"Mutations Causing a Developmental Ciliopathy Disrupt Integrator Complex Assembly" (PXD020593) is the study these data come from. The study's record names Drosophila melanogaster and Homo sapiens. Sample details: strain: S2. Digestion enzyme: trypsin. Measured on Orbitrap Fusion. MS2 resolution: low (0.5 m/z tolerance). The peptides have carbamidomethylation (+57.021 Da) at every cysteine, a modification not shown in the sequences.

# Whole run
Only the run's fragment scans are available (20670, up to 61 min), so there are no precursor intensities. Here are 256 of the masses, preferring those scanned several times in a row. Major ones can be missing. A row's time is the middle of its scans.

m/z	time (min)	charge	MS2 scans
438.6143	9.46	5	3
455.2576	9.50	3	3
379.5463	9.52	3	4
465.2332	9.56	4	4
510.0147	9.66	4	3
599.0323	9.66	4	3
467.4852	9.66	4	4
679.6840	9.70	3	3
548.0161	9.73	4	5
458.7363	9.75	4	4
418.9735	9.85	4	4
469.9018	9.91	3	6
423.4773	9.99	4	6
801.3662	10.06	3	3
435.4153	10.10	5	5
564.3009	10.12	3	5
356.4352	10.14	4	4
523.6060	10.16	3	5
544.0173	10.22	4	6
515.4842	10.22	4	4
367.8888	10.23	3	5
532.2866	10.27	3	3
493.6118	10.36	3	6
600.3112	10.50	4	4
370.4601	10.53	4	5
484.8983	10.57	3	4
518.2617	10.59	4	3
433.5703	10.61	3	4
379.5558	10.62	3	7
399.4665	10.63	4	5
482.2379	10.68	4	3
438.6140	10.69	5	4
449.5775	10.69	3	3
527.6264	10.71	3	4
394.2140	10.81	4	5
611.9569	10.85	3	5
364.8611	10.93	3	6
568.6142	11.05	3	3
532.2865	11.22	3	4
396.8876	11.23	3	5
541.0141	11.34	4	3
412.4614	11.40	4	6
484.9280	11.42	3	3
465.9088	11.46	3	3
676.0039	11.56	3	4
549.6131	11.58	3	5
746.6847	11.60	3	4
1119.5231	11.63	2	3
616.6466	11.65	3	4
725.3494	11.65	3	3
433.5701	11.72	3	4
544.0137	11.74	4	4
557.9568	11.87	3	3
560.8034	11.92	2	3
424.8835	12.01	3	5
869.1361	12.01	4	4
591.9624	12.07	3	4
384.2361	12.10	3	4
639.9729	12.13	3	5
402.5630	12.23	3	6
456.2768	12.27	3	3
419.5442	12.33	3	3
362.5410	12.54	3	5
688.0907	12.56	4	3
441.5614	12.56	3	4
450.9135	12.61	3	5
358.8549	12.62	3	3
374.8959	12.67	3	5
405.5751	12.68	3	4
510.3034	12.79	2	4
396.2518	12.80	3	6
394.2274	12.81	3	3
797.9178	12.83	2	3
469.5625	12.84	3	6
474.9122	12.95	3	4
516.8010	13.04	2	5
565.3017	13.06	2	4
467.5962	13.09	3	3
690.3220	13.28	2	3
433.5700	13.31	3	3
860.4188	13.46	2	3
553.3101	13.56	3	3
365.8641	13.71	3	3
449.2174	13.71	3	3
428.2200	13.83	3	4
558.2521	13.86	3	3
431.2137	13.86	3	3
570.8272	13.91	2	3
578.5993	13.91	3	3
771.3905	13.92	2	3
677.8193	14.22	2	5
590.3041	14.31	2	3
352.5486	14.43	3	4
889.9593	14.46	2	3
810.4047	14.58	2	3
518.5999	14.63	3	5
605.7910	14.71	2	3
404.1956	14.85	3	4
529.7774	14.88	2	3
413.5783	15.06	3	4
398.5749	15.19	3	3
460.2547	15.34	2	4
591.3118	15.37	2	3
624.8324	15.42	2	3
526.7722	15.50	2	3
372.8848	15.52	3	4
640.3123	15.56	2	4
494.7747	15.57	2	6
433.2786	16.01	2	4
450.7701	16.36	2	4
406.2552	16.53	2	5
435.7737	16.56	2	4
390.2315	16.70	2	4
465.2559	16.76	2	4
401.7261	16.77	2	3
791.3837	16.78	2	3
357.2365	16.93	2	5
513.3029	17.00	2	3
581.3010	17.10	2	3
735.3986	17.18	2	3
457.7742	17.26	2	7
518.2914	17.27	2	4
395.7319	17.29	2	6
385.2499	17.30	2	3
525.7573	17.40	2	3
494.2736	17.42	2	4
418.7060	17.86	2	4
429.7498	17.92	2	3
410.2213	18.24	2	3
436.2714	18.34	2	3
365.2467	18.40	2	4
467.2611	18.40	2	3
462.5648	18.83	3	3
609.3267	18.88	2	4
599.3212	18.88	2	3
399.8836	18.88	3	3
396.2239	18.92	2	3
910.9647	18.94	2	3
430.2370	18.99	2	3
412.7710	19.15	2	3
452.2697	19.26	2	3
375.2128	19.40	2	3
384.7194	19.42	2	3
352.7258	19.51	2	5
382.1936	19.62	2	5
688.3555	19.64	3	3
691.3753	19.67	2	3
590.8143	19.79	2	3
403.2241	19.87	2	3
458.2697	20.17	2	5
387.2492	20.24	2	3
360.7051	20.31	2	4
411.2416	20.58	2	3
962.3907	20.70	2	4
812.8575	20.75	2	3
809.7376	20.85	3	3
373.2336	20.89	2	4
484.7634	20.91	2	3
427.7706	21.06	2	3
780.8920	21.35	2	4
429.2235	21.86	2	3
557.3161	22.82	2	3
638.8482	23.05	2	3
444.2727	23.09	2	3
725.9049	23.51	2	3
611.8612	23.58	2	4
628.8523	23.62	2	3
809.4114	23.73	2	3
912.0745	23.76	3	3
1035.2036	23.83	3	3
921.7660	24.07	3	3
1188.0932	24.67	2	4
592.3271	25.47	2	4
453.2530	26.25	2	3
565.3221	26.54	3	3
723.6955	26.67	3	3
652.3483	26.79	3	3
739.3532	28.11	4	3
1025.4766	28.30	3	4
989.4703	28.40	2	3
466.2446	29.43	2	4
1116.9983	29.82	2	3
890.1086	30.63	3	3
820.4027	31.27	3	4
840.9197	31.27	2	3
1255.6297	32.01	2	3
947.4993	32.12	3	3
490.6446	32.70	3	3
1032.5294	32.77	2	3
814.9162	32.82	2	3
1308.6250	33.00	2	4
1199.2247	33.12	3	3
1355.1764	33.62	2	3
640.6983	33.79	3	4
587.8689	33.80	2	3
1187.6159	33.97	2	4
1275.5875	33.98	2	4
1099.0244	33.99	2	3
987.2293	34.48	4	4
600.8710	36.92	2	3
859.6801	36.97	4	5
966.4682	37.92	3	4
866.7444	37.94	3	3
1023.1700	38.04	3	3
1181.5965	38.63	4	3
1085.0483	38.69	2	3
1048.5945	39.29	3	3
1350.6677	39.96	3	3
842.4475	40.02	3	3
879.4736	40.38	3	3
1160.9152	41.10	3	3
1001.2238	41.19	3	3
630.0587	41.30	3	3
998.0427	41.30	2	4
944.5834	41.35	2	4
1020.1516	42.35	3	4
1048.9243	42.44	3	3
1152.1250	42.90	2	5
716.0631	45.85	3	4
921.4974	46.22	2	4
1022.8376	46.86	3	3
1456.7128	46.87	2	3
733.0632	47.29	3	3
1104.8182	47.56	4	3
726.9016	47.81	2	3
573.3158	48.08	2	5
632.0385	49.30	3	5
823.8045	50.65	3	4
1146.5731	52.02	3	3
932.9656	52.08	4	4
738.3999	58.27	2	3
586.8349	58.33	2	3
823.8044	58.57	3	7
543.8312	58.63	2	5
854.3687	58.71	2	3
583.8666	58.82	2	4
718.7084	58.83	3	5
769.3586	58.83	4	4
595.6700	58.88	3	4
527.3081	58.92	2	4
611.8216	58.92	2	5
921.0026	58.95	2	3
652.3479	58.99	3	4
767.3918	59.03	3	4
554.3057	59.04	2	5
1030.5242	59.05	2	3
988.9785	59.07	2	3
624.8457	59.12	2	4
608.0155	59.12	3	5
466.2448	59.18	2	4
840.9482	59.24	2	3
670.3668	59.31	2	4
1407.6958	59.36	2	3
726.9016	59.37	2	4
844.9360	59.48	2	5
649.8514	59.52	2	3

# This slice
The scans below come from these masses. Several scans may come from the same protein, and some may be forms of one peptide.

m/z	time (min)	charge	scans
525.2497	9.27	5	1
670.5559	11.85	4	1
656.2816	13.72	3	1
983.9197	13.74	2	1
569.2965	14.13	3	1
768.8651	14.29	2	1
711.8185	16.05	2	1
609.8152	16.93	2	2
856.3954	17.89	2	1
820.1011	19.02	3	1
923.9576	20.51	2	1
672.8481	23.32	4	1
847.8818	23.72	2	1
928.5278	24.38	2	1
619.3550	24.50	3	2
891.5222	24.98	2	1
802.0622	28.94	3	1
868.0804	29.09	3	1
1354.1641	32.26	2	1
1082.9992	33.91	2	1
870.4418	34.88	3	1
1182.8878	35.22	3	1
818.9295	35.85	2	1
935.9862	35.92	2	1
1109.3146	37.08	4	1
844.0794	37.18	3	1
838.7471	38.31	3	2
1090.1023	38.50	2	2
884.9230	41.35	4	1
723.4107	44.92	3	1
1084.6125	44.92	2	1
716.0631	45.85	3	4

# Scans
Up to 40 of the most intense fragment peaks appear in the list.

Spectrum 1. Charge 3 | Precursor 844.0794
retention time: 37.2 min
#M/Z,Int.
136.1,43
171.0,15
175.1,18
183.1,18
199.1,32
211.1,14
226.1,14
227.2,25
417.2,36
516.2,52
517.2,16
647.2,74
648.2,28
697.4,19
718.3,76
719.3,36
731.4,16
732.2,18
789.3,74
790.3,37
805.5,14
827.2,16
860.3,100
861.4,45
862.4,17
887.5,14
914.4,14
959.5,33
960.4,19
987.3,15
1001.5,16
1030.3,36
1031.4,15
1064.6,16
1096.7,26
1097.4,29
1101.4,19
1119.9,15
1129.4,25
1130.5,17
Best hit: LPQPNFQMLDM(ox)VICHLTDVSR
Reliability: 0.85
Competing matches: LPQPNFQM(ox)LDMVICHLTDVSR (confidence 0.05)
From: Rho GTPase-activating protein Graf (Graf, X2JDY8)
Marked peaks (top candidate):
m/z 175.1: y1
m/z 183.1: a2
m/z 211.1: b2
m/z 697.4: b6
m/z 731.4: y12^2
m/z 987.3: y8
m/z 1096.7: y18^2

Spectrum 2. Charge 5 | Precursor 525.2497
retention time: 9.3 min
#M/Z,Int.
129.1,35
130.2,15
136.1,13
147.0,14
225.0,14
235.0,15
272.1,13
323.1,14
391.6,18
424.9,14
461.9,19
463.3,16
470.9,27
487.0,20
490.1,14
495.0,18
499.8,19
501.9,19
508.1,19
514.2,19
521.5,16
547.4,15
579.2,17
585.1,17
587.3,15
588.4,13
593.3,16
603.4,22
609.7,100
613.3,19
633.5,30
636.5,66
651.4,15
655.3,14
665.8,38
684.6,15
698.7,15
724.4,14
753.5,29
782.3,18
Best hit: DNDDAPPAPSHPHPASPHHHVHPR
Reliability: 0.90
From: Fl(2)d-associated complex component (Flacc, Q9VWN4)
Marked peaks:
m/z 272.1: y2
m/z 514.2: b5-NH3
m/z 609.7: y16^3
m/z 636.5: y11^2
m/z 665.8: y18^3
m/z 753.5: y13^2
m/z 782.3: y6

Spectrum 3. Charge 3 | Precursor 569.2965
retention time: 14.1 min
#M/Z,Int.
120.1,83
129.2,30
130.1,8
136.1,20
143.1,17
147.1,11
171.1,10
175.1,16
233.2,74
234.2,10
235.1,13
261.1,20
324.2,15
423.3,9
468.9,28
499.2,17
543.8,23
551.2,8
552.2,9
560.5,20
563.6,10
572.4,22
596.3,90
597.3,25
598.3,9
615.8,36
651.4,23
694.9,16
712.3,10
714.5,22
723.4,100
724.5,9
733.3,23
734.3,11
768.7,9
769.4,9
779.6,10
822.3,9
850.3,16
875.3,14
Best hit: FLGSASGPQQHPPVQR
Reliability: 0.99
From: Rho GTPase-activating protein Graf (Graf, X2JDY8)
Marked peaks:
m/z 120.1: immonium F
m/z 175.1: y1
m/z 233.2: a2
m/z 261.1: b2
m/z 423.3: b9^2
m/z 499.2: y4
m/z 543.8: y9^2
m/z 572.4: y10^2
m/z 596.3: y5
m/z 597.3: y5 M+1
m/z 615.8: y11^2
m/z 651.4: y12^2
m/z 694.9: y13^2
m/z 714.5: y14-H2O^2
m/z 723.4: y14^2
m/z 733.3: y6
m/z 734.3: y6 M+1

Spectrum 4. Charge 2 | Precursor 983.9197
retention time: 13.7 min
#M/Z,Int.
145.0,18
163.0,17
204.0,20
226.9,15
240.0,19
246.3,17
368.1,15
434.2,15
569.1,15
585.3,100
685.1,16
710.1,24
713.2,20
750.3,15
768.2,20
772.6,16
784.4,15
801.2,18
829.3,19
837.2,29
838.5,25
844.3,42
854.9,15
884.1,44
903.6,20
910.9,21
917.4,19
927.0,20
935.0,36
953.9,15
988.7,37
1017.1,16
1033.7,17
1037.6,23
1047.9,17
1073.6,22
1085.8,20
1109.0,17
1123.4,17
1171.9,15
Best hit: AQCSECEEEMKPIEAR
Reliability: 0.90
From: DNA repair protein RAD50 (rad50, Q9W252)
Marked peaks:
m/z 246.3: y2
m/z 585.3: y5
m/z 713.2: y6
m/z 837.2: a7
m/z 844.3: y7
m/z 884.1: y14^2
m/z 1123.4: b9

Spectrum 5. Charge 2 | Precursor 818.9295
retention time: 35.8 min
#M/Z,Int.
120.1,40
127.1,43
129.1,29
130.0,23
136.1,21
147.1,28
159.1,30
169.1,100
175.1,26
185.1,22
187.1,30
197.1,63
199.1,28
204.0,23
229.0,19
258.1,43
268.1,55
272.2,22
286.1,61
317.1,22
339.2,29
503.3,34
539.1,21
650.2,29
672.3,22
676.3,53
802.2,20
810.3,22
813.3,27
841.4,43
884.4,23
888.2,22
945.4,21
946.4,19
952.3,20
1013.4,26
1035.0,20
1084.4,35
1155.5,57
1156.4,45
Best hit: VWPVAAEAYFWLGK
Reliability: 0.99
From: rRNA biogenesis protein RRP5 (Rrp5, Q9VC94)
Marked peaks:
m/z 120.1: immonium F
m/z 129.1: y1-H2O
m/z 136.1: immonium Y
m/z 147.1: y1
m/z 159.1: immonium W
m/z 187.1: y2-NH3
m/z 204.0: y2
m/z 258.1: a2
m/z 268.1: b2-H2O
m/z 286.1: b2
m/z 317.1: y3
m/z 503.3: y4
m/z 650.2: y5
m/z 676.3: y12^2
m/z 813.3: y6
m/z 884.4: y7
m/z 1013.4: y8
m/z 1084.4: y9
m/z 1155.5: y10
m/z 1156.4: y10 M+1

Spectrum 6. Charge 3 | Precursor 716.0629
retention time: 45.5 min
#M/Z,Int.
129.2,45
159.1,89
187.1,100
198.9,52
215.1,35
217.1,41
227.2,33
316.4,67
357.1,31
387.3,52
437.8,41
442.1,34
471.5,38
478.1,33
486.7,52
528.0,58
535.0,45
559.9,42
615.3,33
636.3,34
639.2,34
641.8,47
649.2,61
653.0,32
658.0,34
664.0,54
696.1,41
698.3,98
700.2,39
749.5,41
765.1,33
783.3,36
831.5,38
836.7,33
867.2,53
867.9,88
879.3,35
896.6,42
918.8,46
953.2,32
Best hit: SVLIAFDTSTGAEAVLQAKPK
Reliability: 0.90
From: DNA-binding protein modulo (mod, P13469)
Marked peaks:
m/z 159.1: a2
m/z 187.1: b2
m/z 528.0: y10^2
m/z 783.3: y7
m/z 867.9: y17^2

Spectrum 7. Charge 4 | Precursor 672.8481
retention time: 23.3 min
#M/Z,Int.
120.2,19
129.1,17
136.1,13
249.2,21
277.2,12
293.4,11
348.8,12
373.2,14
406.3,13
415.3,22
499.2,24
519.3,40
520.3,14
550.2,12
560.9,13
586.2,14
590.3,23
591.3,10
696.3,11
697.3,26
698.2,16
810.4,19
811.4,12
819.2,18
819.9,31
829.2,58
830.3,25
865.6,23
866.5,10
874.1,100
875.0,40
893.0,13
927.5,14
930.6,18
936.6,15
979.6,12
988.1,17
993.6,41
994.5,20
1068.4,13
Best hit: RGGGGGGSQDLPMRPVDFSNLAPFKK
Reliability: 0.99
From: ATP-dependent RNA helicase p62 (Rm62, P19109)
Marked peaks:
m/z 120.2: immonium F
m/z 129.1: a1 or y1-H2O
m/z 136.1: b3^2
m/z 415.3: b10^2
m/z 499.2: b7
m/z 519.3: y4
m/z 586.2: b8
m/z 590.3: y5
m/z 591.3: y5 M+1
m/z 696.3: b9-H2O
m/z 697.3: b9-NH3
m/z 810.4: b17-H2O^2
m/z 819.2: b17^2
m/z 829.2: b10
m/z 830.3: b10 M+1
m/z 874.1: y15^2
m/z 893.0: b18^2
m/z 927.5: b19-H2O^2
m/z 930.6: y16^2
m/z 936.6: b19^2
m/z 988.1: y17^2
m/z 993.6: b20^2

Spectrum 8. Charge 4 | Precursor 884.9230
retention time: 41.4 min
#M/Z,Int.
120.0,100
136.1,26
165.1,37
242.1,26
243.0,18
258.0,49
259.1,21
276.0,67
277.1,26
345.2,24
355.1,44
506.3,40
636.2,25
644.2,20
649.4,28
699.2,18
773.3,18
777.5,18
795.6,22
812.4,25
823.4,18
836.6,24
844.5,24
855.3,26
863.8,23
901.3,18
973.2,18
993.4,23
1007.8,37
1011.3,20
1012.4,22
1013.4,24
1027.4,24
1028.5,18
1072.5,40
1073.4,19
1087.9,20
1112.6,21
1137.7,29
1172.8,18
Best hit: unknown

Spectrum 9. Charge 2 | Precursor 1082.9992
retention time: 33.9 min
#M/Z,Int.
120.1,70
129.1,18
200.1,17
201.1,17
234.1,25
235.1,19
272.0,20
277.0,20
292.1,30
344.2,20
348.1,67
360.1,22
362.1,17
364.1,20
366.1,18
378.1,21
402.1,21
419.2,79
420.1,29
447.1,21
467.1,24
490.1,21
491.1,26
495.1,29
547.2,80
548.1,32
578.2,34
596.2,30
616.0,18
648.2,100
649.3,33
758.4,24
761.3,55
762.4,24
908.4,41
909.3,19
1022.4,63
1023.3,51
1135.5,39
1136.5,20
Best hit: MSFETMDSTINFLTGAGQSK
Reliability: 0.99
From: DNA repair protein RAD50 (rad50, Q9W252)
Marked peaks:
m/z 120.1: immonium F
m/z 129.1: y1-H2O
m/z 234.1: y2
m/z 344.2: y3-H2O
m/z 348.1: b3-H2O
m/z 362.1: y3
m/z 366.1: b3
m/z 402.1: y4-NH3
m/z 419.2: y4
m/z 420.1: y4 M+1
m/z 467.1: a4
m/z 490.1: y5
m/z 495.1: b4
m/z 547.2: y6
m/z 548.1: y6 M+1
m/z 578.2: b5-H2O
m/z 596.2: b5
m/z 648.2: y7
m/z 649.3: y7 M+1
m/z 761.3: y8
m/z 762.4: y8 M+1
m/z 908.4: y9
m/z 909.3: y9 M+1
m/z 1022.4: y10
m/z 1023.3: y10 M+1
m/z 1135.5: y11
m/z 1136.5: y11 M+1

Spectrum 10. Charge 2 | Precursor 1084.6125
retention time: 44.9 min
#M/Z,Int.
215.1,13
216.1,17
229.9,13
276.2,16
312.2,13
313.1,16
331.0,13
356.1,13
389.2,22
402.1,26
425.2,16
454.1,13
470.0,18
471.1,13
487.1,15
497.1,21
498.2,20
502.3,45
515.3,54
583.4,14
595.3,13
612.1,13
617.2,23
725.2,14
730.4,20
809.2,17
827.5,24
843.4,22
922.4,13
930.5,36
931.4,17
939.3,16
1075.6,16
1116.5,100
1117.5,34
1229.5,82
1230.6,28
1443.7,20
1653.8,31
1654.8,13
Best hit: LADNTPITILGESLLDLLTR
Reliability: 0.99
From: RE28271p (Dmel\CG5726, Q7JRH5)
Marked peaks:
m/z 276.2: y2
m/z 389.2: y3
m/z 487.1: a5
m/z 497.1: b5-H2O
m/z 502.3: y4
m/z 515.3: b5
m/z 595.3: b6-NH3
m/z 612.1: b6
m/z 617.2: y5
m/z 725.2: b7
m/z 730.4: y6
m/z 809.2: b8-NH3
m/z 827.5: y15^2
m/z 843.4: y7
m/z 922.4: b9-NH3
m/z 930.5: y8
m/z 931.4: y8 M+1
m/z 939.3: b9
m/z 1075.6: precursor-H2O^2
m/z 1116.5: y10
m/z 1117.5: y10 M+1
m/z 1229.5: y11
m/z 1230.6: y11 M+1
m/z 1443.7: y13
m/z 1653.8: y15
m/z 1654.8: y15 M+1

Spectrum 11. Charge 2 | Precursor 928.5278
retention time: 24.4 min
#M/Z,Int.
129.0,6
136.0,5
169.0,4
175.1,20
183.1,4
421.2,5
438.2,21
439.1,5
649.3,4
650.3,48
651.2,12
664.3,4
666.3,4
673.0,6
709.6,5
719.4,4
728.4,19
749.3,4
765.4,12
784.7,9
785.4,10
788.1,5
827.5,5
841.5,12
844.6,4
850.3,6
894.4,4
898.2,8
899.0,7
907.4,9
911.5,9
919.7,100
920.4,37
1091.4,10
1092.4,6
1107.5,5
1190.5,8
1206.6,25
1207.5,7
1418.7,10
Best hit: APIRPDVVNEVHQLLR
Reliability: 0.99
From: Large ribosomal subunit protein uL4 (RpL4, P09180)
Marked peaks:
m/z 169.0: b2
m/z 175.1: y1
m/z 421.2: b4-NH3
m/z 438.2: b4
m/z 439.1: b4 M+1
m/z 649.3: y5-NH3
m/z 650.3: b6
m/z 651.2: b6 M+1
m/z 664.3: b12^2
m/z 666.3: y5
m/z 728.4: b13^2
m/z 749.3: b7
m/z 765.4: y6
m/z 785.4: b14^2
m/z 788.1: y13^2
m/z 841.5: b15^2
m/z 844.6: y14^2
m/z 894.4: y7
m/z 919.7: precursor-H2O^2
m/z 1091.4: b10
m/z 1092.4: b10 M+1
m/z 1107.5: y9
m/z 1190.5: b11
m/z 1206.6: y10
m/z 1207.5: y10 M+1
m/z 1418.7: y12

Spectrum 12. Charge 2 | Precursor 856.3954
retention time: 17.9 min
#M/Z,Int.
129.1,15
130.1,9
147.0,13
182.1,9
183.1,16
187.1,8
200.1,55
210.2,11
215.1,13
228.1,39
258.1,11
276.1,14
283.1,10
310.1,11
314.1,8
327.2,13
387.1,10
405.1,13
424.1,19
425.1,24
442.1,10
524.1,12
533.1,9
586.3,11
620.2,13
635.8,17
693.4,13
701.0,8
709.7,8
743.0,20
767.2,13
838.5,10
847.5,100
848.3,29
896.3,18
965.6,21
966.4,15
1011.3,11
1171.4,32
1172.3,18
Best hit: QVVDVCDEFSKEEK
Reliability: 0.99
From: ATP-dependent RNA helicase p62 (Rm62, P19109)
Marked peaks:
m/z 129.1: y1-H2O
m/z 147.0: y1
m/z 200.1: a2
m/z 210.2: b2-H2O
m/z 228.1: b2
m/z 258.1: y2-H2O
m/z 276.1: y2
m/z 310.1: b3-NH3
m/z 327.2: b3
m/z 387.1: y3-H2O
m/z 405.1: y3
m/z 424.1: b4-H2O
m/z 425.1: b4-NH3
m/z 442.1: b4
m/z 524.1: b5-NH3
m/z 533.1: y4
m/z 586.3: y9^2
m/z 620.2: y5
m/z 635.8: y10^2
m/z 693.4: y11^2
m/z 743.0: y12^2
m/z 767.2: y6
m/z 847.5: precursor-H2O^2
m/z 896.3: y7
m/z 1011.3: y8
m/z 1171.4: y9
m/z 1172.3: y9 M+1

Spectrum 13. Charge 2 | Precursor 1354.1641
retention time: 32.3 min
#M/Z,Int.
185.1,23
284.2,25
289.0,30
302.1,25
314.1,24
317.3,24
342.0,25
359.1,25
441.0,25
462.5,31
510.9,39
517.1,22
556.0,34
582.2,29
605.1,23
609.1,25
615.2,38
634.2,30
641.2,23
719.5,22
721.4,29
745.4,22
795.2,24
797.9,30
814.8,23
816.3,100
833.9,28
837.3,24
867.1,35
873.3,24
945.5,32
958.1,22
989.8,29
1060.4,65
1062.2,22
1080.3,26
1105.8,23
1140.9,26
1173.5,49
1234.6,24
Best hit: LALAETFSSNCGVLALDEPTTNLDR
Reliability: 0.90
From: DNA repair protein RAD50 (rad50, Q9W252)
Marked peaks:
m/z 185.1: b2
m/z 517.1: y4
m/z 816.3: y7
m/z 837.3: y15^2
m/z 945.5: y8
m/z 1060.4: y9
m/z 1105.8: y20^2
m/z 1173.5: y10

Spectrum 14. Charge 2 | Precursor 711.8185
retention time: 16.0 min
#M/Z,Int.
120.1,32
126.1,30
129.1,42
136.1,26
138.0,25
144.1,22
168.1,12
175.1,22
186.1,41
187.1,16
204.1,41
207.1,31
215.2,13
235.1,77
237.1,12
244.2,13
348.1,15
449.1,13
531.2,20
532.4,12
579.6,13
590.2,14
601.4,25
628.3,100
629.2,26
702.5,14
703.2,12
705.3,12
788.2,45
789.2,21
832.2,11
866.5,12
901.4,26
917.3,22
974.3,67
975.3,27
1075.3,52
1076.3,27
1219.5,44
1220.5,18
Best hit: YALTGECPPGSDR
Reliability: 0.99
From: DNA repair protein RAD50 (rad50, Q9W252)
Marked peaks:
m/z 175.1: y1
m/z 207.1: a2
m/z 235.1: b2
m/z 348.1: b3
m/z 449.1: b4
m/z 531.2: y5
m/z 628.3: y6
m/z 629.2: y6 M+1
m/z 788.2: y7
m/z 789.2: y7 M+1
m/z 917.3: y8
m/z 974.3: y9
m/z 975.3: y9 M+1
m/z 1075.3: y10
m/z 1076.3: y10 M+1

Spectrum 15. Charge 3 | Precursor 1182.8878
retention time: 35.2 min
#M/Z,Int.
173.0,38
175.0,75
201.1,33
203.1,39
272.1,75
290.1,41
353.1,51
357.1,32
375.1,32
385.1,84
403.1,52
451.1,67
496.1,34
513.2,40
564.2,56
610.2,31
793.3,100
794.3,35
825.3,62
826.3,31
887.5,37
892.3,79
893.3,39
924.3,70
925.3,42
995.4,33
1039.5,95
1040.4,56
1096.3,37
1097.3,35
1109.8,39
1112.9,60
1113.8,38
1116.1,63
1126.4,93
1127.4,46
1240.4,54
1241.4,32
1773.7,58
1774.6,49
Best hit: none found

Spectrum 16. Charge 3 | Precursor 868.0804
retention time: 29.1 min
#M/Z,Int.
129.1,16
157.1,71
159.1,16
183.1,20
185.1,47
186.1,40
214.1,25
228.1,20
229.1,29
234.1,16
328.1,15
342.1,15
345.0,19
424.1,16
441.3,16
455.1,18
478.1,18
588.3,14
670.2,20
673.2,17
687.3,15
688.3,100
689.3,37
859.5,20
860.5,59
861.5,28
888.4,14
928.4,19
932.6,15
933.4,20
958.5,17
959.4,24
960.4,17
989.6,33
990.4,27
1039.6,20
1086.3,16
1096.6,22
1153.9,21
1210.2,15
Best hit: AIINNVLFCHQEDSSWPLDESK
Reliability: 0.90
From: DNA repair protein RAD50 (rad50, Q9W252)
Marked peaks:
m/z 129.1: y1-H2O
m/z 157.1: a2
m/z 159.1: immonium W
m/z 185.1: b2
m/z 234.1: y2
m/z 345.0: y3-H2O or y6^2
m/z 478.1: y4
m/z 670.2: y6-H2O
m/z 688.3: y6
m/z 689.3: y6 M+1
m/z 859.5: y14^2
m/z 933.4: y15^2
m/z 989.6: y16^2

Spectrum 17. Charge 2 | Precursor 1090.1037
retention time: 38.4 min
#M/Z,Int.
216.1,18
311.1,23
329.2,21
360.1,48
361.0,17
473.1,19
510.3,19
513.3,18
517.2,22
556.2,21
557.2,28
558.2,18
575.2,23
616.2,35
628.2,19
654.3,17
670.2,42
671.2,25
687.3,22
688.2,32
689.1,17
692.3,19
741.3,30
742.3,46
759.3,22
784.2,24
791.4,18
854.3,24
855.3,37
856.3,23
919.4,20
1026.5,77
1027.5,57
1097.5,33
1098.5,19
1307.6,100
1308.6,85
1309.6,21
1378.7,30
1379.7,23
Best hit: LDMINTLAPLAPELAVQLEK
Reliability: 0.99
From: Probable rRNA-processing protein EBP2 homolog (CG1542, Q9V9Z9)
Marked peaks:
m/z 360.1: b3
m/z 473.1: b4
m/z 517.2: y4
m/z 616.2: y5
m/z 654.3: y12^2
m/z 670.2: b6-H2O
m/z 687.3: y6
m/z 688.2: b6
m/z 689.1: b6 M+1
m/z 784.2: b7-NH3
m/z 854.3: b8-H2O
m/z 855.3: b8-NH3
m/z 856.3: b8-NH3 M+1
m/z 1026.5: y9
m/z 1027.5: y9 M+1
m/z 1097.5: y10
m/z 1098.5: y10 M+1
m/z 1307.6: y12
m/z 1308.6: y12 M+1
m/z 1378.7: y13
m/z 1379.7: b13

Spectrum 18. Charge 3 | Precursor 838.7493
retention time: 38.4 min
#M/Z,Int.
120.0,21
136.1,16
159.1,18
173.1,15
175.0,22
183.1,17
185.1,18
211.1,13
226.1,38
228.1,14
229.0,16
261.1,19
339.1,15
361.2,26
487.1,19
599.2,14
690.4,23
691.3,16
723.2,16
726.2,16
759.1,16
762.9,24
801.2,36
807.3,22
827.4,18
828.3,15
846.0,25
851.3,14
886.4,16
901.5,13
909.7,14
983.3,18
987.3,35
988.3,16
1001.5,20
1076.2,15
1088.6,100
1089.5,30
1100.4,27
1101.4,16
Relative to scan 1, the neutral mass is about 15.99 Da lighter. Shared peaks include that scan's b2, y1 and y8. Moved by the same mass, divided by the ion's charge: scan 1's y12^2 to 723.2, y18^2 to 1088.6.
Best hit: LPQPNFQMLDMVICHLTDVSR
Reliability: 0.99
From: Rho GTPase-activating protein Graf (Graf, X2JDY8)
Marked peaks:
m/z 120.0: immonium F
m/z 175.0: y1
m/z 183.1: a2
m/z 211.1: b2
m/z 339.1: b3
m/z 361.2: y3
m/z 690.4: y6
m/z 723.2: y12^2
m/z 726.2: y18^3
m/z 801.2: y20^3
m/z 807.3: b7-H2O
m/z 827.4: y7
m/z 909.7: y15^2
m/z 983.3: y16^2
m/z 987.3: y8
m/z 988.3: y8 M+1
m/z 1088.6: y18^2
m/z 1100.4: y9
m/z 1101.4: y9 M+1

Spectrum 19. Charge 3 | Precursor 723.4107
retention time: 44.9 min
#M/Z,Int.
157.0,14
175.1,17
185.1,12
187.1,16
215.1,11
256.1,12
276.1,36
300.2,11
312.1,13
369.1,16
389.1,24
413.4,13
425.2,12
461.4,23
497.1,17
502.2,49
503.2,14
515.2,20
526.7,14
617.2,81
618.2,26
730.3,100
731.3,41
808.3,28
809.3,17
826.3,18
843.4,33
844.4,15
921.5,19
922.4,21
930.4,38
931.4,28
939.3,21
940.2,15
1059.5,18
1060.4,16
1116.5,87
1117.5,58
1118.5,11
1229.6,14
Same neutral mass as scan 10, at another charge and at about the same time. The peaks in common include scan 10's y3, y4, y5, y6, y7, y8, y10 and y11.
Best hit: LADNTPITILGESLLDLLTR
Reliability: 0.99
From: RE28271p (Dmel\CG5726, Q7JRH5)
Marked peaks:
m/z 157.0: a2 or y1-H2O
m/z 175.1: y1
m/z 185.1: b2
m/z 276.1: y2
m/z 389.1: y3
m/z 497.1: b5-H2O
m/z 502.2: y4
m/z 503.2: y4 M+1
m/z 515.2: b5
m/z 526.7: b10^2
m/z 617.2: y5
m/z 618.2: y5 M+1
m/z 730.3: y6
m/z 731.3: y6 M+1
m/z 808.3: b8-H2O
m/z 826.3: b8
m/z 843.4: y7
m/z 844.4: y7 M+1
m/z 921.5: b9-H2O
m/z 922.4: b9-NH3
m/z 930.4: y8
m/z 931.4: y8 M+1
m/z 939.3: b9
m/z 940.2: b9 M+1
m/z 1059.5: y9
m/z 1116.5: y10
m/z 1117.5: y10 M+1
m/z 1229.6: y11

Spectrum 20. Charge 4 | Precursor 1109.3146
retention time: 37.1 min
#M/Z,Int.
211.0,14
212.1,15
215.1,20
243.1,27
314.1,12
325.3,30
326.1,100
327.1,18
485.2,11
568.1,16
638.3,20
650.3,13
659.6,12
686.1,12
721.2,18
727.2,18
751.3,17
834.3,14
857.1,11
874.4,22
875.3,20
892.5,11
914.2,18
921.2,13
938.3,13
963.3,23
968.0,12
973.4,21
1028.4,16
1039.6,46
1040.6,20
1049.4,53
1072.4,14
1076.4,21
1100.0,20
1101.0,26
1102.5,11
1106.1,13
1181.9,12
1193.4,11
Best hit: LEPLDPNIALELPTISNNYKPMPLNQTVMDVVFNQGGSHK
Reliability: 0.90
From: Transcription elongation factor B polypeptide 3 (EloA, Q9VCP0)
Marked peaks:
m/z 243.1: y5^2 or b2
m/z 485.2: y5
m/z 568.1: b5
m/z 727.2: y7
m/z 751.3: a7
m/z 874.4: y8 or b8-H2O
m/z 892.5: b8
m/z 963.3: b9
m/z 973.4: y9
m/z 1039.6: y28^3
m/z 1072.4: y10
m/z 1076.4: b10
m/z 1100.0: y20^2

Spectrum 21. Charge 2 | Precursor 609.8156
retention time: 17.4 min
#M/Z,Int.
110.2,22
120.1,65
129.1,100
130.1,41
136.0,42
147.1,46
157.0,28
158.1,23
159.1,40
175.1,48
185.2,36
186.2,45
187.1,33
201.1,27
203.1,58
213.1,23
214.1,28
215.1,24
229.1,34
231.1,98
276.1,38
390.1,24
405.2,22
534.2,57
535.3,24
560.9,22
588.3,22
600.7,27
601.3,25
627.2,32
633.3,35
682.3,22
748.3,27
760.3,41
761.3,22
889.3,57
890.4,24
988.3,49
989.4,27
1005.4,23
Best hit: TEVEGDLSQIK
Reliability: 0.90
From: DNA repair protein RAD50 (rad50, Q9W252)
Marked peaks:
m/z 129.1: y1-H2O
m/z 147.1: y1
m/z 203.1: a2
m/z 213.1: b2-H2O
m/z 231.1: b2
m/z 588.3: y5
m/z 600.7: precursor-H2O^2
m/z 760.3: y7
m/z 761.3: y7 M+1
m/z 889.3: y8
m/z 890.4: y8 M+1
m/z 988.3: y9
m/z 989.4: y9 M+1

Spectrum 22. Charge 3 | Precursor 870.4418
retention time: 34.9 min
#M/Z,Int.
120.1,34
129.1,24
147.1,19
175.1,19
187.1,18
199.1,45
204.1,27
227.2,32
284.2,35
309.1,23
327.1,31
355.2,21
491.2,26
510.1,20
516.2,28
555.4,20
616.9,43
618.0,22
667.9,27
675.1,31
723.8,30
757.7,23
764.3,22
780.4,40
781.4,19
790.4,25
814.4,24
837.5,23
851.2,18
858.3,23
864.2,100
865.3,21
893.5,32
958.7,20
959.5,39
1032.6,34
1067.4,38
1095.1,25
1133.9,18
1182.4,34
Best hit: QSQSNFMLIIITHDENFVSSLGK isolated at M+1
Reliability: 0.98
From: DNA repair protein RAD50 (rad50, Q9W252)
Marked peaks:
m/z 120.1: immonium F
m/z 129.1: y1-H2O
m/z 147.1: y1
m/z 187.1: y2-NH3
m/z 199.1: b2-NH3
m/z 204.1: y2
m/z 327.1: b3-NH3
m/z 491.2: y5
m/z 616.9: y11^2
m/z 723.8: y13^2
m/z 757.7: b13^2
m/z 780.4: y14^2
m/z 851.2: y8
m/z 864.2: precursor-H2O^3
m/z 893.5: y16^2
m/z 959.5: y17^2
m/z 1032.6: y18^2

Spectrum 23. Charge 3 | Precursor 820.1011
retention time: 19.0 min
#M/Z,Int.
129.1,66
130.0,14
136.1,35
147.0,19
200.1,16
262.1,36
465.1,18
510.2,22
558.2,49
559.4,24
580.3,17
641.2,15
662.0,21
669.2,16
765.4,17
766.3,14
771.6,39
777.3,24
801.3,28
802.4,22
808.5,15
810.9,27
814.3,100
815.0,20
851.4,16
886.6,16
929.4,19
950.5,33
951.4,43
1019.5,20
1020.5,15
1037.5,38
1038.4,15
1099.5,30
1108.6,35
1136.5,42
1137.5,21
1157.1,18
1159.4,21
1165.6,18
Best hit: (ac)-SLGNARPLVSVYTEKNEPAKDK
Reliability: 0.99
From: Large ribosomal subunit protein uL4 (RpL4, P09180)
Marked peaks:
m/z 129.1: y1-H2O
m/z 136.1: immonium Y
m/z 147.0: y1
m/z 262.1: y2
m/z 465.1: y8^2
m/z 558.2: y5
m/z 559.4: y5 M+1
m/z 580.3: y10^2
m/z 641.2: b6
m/z 662.0: y11^2
m/z 669.2: y6-H2O
m/z 765.4: b14^2
m/z 771.6: b21^3
m/z 777.3: y21^3
m/z 801.3: y7
m/z 814.3: precursor-H2O^3
m/z 851.4: b8
m/z 886.6: b16^2
m/z 929.4: y8
m/z 950.5: b9
m/z 951.4: b17^2
m/z 1019.5: b10-H2O
m/z 1037.5: b10
m/z 1038.4: b10 M+1
m/z 1099.5: b20^2
m/z 1108.6: y20^2
m/z 1136.5: b11
m/z 1137.5: b11 M+1
m/z 1159.4: y10
m/z 1165.6: y21^2

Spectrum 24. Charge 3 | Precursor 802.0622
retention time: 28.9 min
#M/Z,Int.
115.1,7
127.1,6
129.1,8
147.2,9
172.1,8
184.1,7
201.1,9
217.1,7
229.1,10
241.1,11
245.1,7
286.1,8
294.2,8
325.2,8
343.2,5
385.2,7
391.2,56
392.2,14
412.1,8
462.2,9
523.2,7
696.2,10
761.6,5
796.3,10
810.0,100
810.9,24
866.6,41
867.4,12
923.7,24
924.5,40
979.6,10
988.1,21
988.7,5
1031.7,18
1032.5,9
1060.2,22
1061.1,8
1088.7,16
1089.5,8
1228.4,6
Best hit: GGGGGGSQDLPMRPVDFSNLAPFK
Reliability: 0.99
From: ATP-dependent RNA helicase p62 (Rm62, P19109)
Marked peaks:
m/z 115.1: b2
m/z 129.1: y1-H2O
m/z 147.2: y1
m/z 172.1: b3
m/z 201.1: a4
m/z 229.1: b4
m/z 286.1: b5
m/z 294.2: y2
m/z 325.2: b6-H2O
m/z 343.2: b6
m/z 391.2: y3
m/z 392.2: y3 M+1
m/z 412.1: b7-H2O
m/z 462.2: y4
m/z 696.2: y12^2
m/z 761.6: y13^2
m/z 796.3: precursor-H2O^3
m/z 810.0: y14^2
m/z 866.6: y15^2
m/z 988.1: y17^2
m/z 1031.7: y18^2
m/z 1060.2: y19^2
m/z 1088.7: y20^2

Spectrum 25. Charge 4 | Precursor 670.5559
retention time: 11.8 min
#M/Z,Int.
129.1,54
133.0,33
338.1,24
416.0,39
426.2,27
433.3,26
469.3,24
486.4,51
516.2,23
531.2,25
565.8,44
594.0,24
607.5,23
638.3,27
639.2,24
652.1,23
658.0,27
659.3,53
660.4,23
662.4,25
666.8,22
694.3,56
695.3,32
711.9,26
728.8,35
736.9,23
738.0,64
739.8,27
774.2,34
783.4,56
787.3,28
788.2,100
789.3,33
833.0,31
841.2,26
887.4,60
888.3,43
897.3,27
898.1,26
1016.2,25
Best hit: TVHHDTHQSTCTCVQVEQDQLR
Reliability: 0.90
From: rRNA biogenesis protein RRP5 (Rrp5, Q9VC94)
Marked peaks:
m/z 338.1: b3
m/z 416.0: y3
m/z 469.3: b12^3
m/z 531.2: y4
m/z 659.3: y5
m/z 660.4: y5 M+1
m/z 694.3: b12-H2O^2
m/z 774.2: b13-H2O^2
m/z 783.4: b13^2
m/z 788.2: y6
m/z 789.3: y6 M+1
m/z 833.0: b14^2
m/z 887.4: y7
m/z 888.3: y7 M+1
m/z 897.3: b15^2

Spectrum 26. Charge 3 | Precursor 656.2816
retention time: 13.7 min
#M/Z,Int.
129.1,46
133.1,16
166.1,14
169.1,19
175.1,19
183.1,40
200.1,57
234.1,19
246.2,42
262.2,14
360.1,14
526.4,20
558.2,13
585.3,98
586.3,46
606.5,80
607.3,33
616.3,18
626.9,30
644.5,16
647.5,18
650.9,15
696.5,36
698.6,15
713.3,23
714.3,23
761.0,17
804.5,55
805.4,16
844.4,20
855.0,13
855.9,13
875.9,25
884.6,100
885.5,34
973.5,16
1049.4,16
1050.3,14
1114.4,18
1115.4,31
Same neutral mass as scan 4, at another charge and at about the same time. The peaks in common include that scan's y2, y5, y6, y7 and y14^2.
Best hit: AQCSECEEEMKPIEAR
Reliability: 0.99
From: DNA repair protein RAD50 (rad50, Q9W252)
Marked peaks:
m/z 175.1: y1
m/z 183.1: b2-NH3
m/z 200.1: b2
m/z 246.2: y2
m/z 360.1: b3
m/z 558.2: b5-H2O
m/z 585.3: y5
m/z 586.3: y5 M+1
m/z 616.3: y10^2
m/z 696.5: y11^2
m/z 713.3: y6
m/z 761.0: y12^2
m/z 804.5: y13^2
m/z 844.4: y7
m/z 884.6: y14^2
m/z 973.5: y8

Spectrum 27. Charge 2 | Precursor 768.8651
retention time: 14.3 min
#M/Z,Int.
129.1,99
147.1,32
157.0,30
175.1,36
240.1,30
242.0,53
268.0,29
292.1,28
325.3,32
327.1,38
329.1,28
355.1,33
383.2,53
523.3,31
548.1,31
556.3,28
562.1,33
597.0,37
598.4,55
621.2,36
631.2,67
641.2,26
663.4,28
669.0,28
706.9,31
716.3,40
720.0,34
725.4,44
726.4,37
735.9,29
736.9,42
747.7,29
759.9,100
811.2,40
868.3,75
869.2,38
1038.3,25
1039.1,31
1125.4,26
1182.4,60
Best hit: SPGLGSGLGGGSSSSSSR
Reliability: 0.99
From: Fl(2)d-associated complex component (Flacc, Q9VWN4)
Marked peaks:
m/z 157.0: a2 or y1-H2O
m/z 175.1: y1
m/z 242.0: b3
m/z 327.1: a4
m/z 355.1: b4
m/z 523.3: y5
m/z 556.3: b7
m/z 641.2: a8
m/z 725.4: y17^2
m/z 759.9: precursor-H2O^2
m/z 811.2: y9
m/z 868.3: y10
m/z 869.2: y10 M+1
m/z 1038.3: y12
m/z 1125.4: y13
m/z 1182.4: y14

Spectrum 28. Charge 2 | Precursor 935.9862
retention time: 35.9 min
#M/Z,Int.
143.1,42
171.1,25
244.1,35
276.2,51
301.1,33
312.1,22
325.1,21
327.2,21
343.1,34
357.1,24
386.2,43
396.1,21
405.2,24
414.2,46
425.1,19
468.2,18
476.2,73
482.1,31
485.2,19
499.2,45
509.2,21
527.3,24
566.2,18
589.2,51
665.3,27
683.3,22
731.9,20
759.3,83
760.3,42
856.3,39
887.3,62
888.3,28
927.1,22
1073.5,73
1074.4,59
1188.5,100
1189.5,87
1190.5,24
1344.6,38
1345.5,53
Best hit: GIGDALGVDWQGLIAETR
Reliability: 0.99
From: Fl(2)d-associated complex component (Flacc, Q9VWN4)
Marked peaks:
m/z 143.1: a2
m/z 171.1: b2
m/z 276.2: y2
m/z 325.1: b4-H2O
m/z 343.1: b4
m/z 386.2: a5
m/z 396.1: b5-H2O
m/z 405.2: y3
m/z 414.2: b5
m/z 476.2: y4
m/z 499.2: a6
m/z 509.2: b6-H2O
m/z 527.3: b6
m/z 566.2: b7-H2O
m/z 589.2: y5
m/z 665.3: b8-H2O
m/z 683.3: b8
m/z 759.3: y7
m/z 760.3: y7 M+1
m/z 887.3: y8
m/z 888.3: y8 M+1
m/z 927.1: precursor-H2O^2
m/z 1073.5: y9
m/z 1074.4: y9 M+1
m/z 1188.5: y10
m/z 1189.5: y10 M+1
m/z 1344.6: y12

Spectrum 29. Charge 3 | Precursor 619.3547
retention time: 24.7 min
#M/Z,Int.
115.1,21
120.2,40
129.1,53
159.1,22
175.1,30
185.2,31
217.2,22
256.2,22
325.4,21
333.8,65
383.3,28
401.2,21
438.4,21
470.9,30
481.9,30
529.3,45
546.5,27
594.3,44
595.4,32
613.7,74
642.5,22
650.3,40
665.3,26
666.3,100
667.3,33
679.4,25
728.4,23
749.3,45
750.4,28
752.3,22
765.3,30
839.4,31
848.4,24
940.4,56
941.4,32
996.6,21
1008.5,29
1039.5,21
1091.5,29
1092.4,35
The same neutral mass as scan 11, at another charge and at about the same time. Recurring here: that scan's b6, b7, b10, b13^2, y1, y5 and y6.
Best hit: APIRPDVVNEVHQLLR
Reliability: 0.99
From: Large ribosomal subunit protein uL4 (RpL4, P09180)
Marked peaks:
m/z 175.1: y1
m/z 333.8: y5^2
m/z 383.3: y6^2
m/z 401.2: y3
m/z 481.9: b9^2
m/z 529.3: y4
m/z 546.5: b10^2
m/z 650.3: b6
m/z 666.3: y5
m/z 667.3: y5 M+1
m/z 728.4: b13^2
m/z 749.3: b7
m/z 750.4: b7 M+1
m/z 765.3: y6
m/z 848.4: b8
m/z 1008.5: y8
m/z 1091.5: b10

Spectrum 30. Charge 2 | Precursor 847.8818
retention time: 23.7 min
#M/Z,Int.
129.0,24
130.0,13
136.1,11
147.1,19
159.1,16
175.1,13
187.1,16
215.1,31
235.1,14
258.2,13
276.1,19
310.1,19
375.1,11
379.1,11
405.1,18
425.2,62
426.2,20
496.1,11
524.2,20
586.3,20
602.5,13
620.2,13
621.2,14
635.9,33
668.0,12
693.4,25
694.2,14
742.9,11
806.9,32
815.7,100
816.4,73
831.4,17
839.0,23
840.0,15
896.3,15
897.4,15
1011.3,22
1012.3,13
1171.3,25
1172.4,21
Relative to scan 12, this peptide measures about 17.03 Da lighter. Recurring here: that scan's y5, y7, y8, y9, y9^2, y10^2, y11^2 and y12^2. Shifted by that mass: that scan's b3 to 310.1, b4 to 425.2.
Best hit: (pyro)-QVVDVCDEFSKEEK
Reliability: 0.99
From: ATP-dependent RNA helicase p62 (Rm62, P19109)
Marked peaks:
m/z 129.0: y1-H2O
m/z 147.1: y1
m/z 258.2: y2-H2O
m/z 276.1: y2
m/z 310.1: b3
m/z 405.1: y3
m/z 425.2: b4
m/z 426.2: b4 M+1
m/z 496.1: a5
m/z 524.2: b5
m/z 586.3: y9^2
m/z 620.2: y5
m/z 635.9: y10^2
m/z 693.4: y11^2
m/z 742.9: y12^2
m/z 839.0: precursor-H2O^2
m/z 896.3: y7
m/z 1011.3: y8
m/z 1012.3: y8 M+1
m/z 1171.3: y9
m/z 1172.4: y9 M+1

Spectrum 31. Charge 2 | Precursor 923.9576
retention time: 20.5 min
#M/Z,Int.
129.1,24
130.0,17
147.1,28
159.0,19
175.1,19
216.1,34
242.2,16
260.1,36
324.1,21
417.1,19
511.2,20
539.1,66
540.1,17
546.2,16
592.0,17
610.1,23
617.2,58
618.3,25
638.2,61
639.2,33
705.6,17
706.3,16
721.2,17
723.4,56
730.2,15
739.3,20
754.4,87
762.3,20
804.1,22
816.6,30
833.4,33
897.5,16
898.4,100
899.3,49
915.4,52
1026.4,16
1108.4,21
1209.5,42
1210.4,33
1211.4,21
Best hit: SQWHVTFQAGSGTAELK
Reliability: 0.99
From: F-actin-capping protein subunit alpha (cpa, Q9W2N0)
Marked peaks:
m/z 129.1: y1-H2O
m/z 147.1: y1
m/z 159.0: immonium W
m/z 216.1: b2
m/z 260.1: y2
m/z 417.1: y9^2
m/z 511.2: a4
m/z 539.1: b4
m/z 540.1: b4 M+1
m/z 618.3: y6
m/z 638.2: b5
m/z 639.2: b5 M+1
m/z 721.2: b6-H2O
m/z 723.4: y14^2
m/z 739.3: b6
m/z 762.3: y8
m/z 816.6: y15^2
m/z 833.4: y9
m/z 1108.4: y11
m/z 1209.5: y12
m/z 1210.4: y12 M+1

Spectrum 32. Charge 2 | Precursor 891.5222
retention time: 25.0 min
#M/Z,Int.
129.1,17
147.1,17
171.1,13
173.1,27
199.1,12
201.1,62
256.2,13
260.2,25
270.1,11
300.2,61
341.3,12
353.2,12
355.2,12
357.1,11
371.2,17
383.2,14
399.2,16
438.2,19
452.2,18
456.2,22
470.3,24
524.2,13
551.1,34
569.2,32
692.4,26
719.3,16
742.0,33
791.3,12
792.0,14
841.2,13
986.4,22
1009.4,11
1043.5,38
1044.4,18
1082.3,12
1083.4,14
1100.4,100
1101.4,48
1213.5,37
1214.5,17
Best hit: TVVVGLIGPNITKDDLK
Reliability: 0.99
From: DNA-binding protein modulo (mod, P13469)
Marked peaks:
m/z 147.1: y1
m/z 173.1: a2
m/z 201.1: b2
m/z 260.2: y2
m/z 300.2: b3
m/z 357.1: y3-H2O
m/z 371.2: a4
m/z 399.2: b4
m/z 438.2: b5-H2O
m/z 456.2: b5
m/z 551.1: y10^2 or b6-H2O
m/z 569.2: b6
m/z 692.4: y13^2
m/z 719.3: y6
m/z 742.0: y14^2
m/z 791.3: y15^2
m/z 841.2: y16^2
m/z 1043.5: y9
m/z 1044.4: y9 M+1
m/z 1100.4: y10
m/z 1101.4: y10 M+1
m/z 1213.5: y11
m/z 1214.5: y11 M+1

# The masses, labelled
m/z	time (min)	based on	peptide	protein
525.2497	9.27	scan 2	DNDDAPPAPSHPHPASPHHHVHPR	Flacc
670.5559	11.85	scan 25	TVHHDTHQSTCTCVQVEQDQLR	Rrp5
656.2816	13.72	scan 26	AQCSECEEEMKPIEAR	rad50
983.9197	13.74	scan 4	AQCSECEEEMKPIEAR	rad50
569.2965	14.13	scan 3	FLGSASGPQQHPPVQR	Graf
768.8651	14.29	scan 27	SPGLGSGLGGGSSSSSSR	Flacc
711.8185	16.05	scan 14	YALTGECPPGSDR	rad50
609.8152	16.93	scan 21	TEVEGDLSQIK	rad50
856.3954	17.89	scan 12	QVVDVCDEFSKEEK	Rm62
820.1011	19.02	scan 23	(ac)-SLGNARPLVSVYTEKNEPAKDK	RpL4
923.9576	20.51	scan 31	SQWHVTFQAGSGTAELK	cpa
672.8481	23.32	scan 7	RGGGGGGSQDLPMRPVDFSNLAPFKK	Rm62
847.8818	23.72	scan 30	(pyro)-QVVDVCDEFSKEEK	Rm62
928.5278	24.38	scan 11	APIRPDVVNEVHQLLR	RpL4
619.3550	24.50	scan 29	APIRPDVVNEVHQLLR	RpL4
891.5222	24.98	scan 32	TVVVGLIGPNITKDDLK	mod
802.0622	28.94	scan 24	GGGGGGSQDLPMRPVDFSNLAPFK	Rm62
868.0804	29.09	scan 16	AIINNVLFCHQEDSSWPLDESK	rad50
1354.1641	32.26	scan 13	LALAETFSSNCGVLALDEPTTNLDR	rad50
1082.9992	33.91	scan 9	MSFETMDSTINFLTGAGQSK	rad50
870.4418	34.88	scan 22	QSQSNFMLIIITHDENFVSSLGK isolated at M+1	rad50
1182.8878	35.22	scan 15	unknown	-
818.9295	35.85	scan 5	VWPVAAEAYFWLGK	Rrp5
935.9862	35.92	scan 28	GIGDALGVDWQGLIAETR	Flacc
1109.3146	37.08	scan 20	LEPLDPNIALELPTISNNYKPMPLNQTVMDVVFNQGGSHK	EloA
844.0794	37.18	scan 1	LPQPNFQMLDM(ox)VICHLTDVSR (site uncertain)	Graf
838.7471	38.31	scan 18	LPQPNFQMLDMVICHLTDVSR	Graf
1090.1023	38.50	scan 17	LDMINTLAPLAPELAVQLEK	CG1542
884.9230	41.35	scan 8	unknown	-
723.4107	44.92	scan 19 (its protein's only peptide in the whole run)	LADNTPITILGESLLDLLTR	RE28271p (Q7JRH5) (rests on one peptide)
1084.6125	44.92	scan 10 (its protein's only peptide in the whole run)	LADNTPITILGESLLDLLTR	RE28271p (Q7JRH5) (rests on one peptide)
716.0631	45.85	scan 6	SVLIAFDTSTGAEAVLQAKPK	mod

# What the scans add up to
- Scans 1, 3 and 18: 2 peptides of Rho GTPase-activating protein Graf (Graf, X2JDY8). These scans cover residues 517-537 and 822-837 of its 1025 residues.
- Scans 2, 27 and 28: 3 peptides of Fl(2)d-associated complex component (Flacc, Q9VWN4). These scans cover residues 230-247, 655-678 and 958-975 of its 1150 residues.
- Scans 4, 9, 13, 14, 16, 21, 22 and 26: 7 peptides of DNA repair protein RAD50 (rad50, Q9W252). These scans cover residues 51-63, 110-129, 156-177, 246-261, 330-340, 1222-1246 and 1264-1286 of its 1318 residues.
- Scans 5 and 25: 2 peptides of rRNA biogenesis protein RRP5 (Rrp5, Q9VC94). These scans cover residues 225-246 and 1287-1300 of its 1430 residues.
- Scans 6 and 32: 2 peptides of DNA-binding protein modulo (mod, P13469). These scans cover residues 215-235 and 259-275 of its 542 residues.
- Scans 7, 12, 24 and 30: 3 peptides of ATP-dependent RNA helicase p62 (Rm62, P19109). These scans cover residues 219-244 and 502-515 of its 719 residues.
- Scans 11, 23 and 29: 2 peptides of Large ribosomal subunit protein uL4 (RpL4, P09180). These scans cover residues 2-23 and 33-48 of its 401 residues.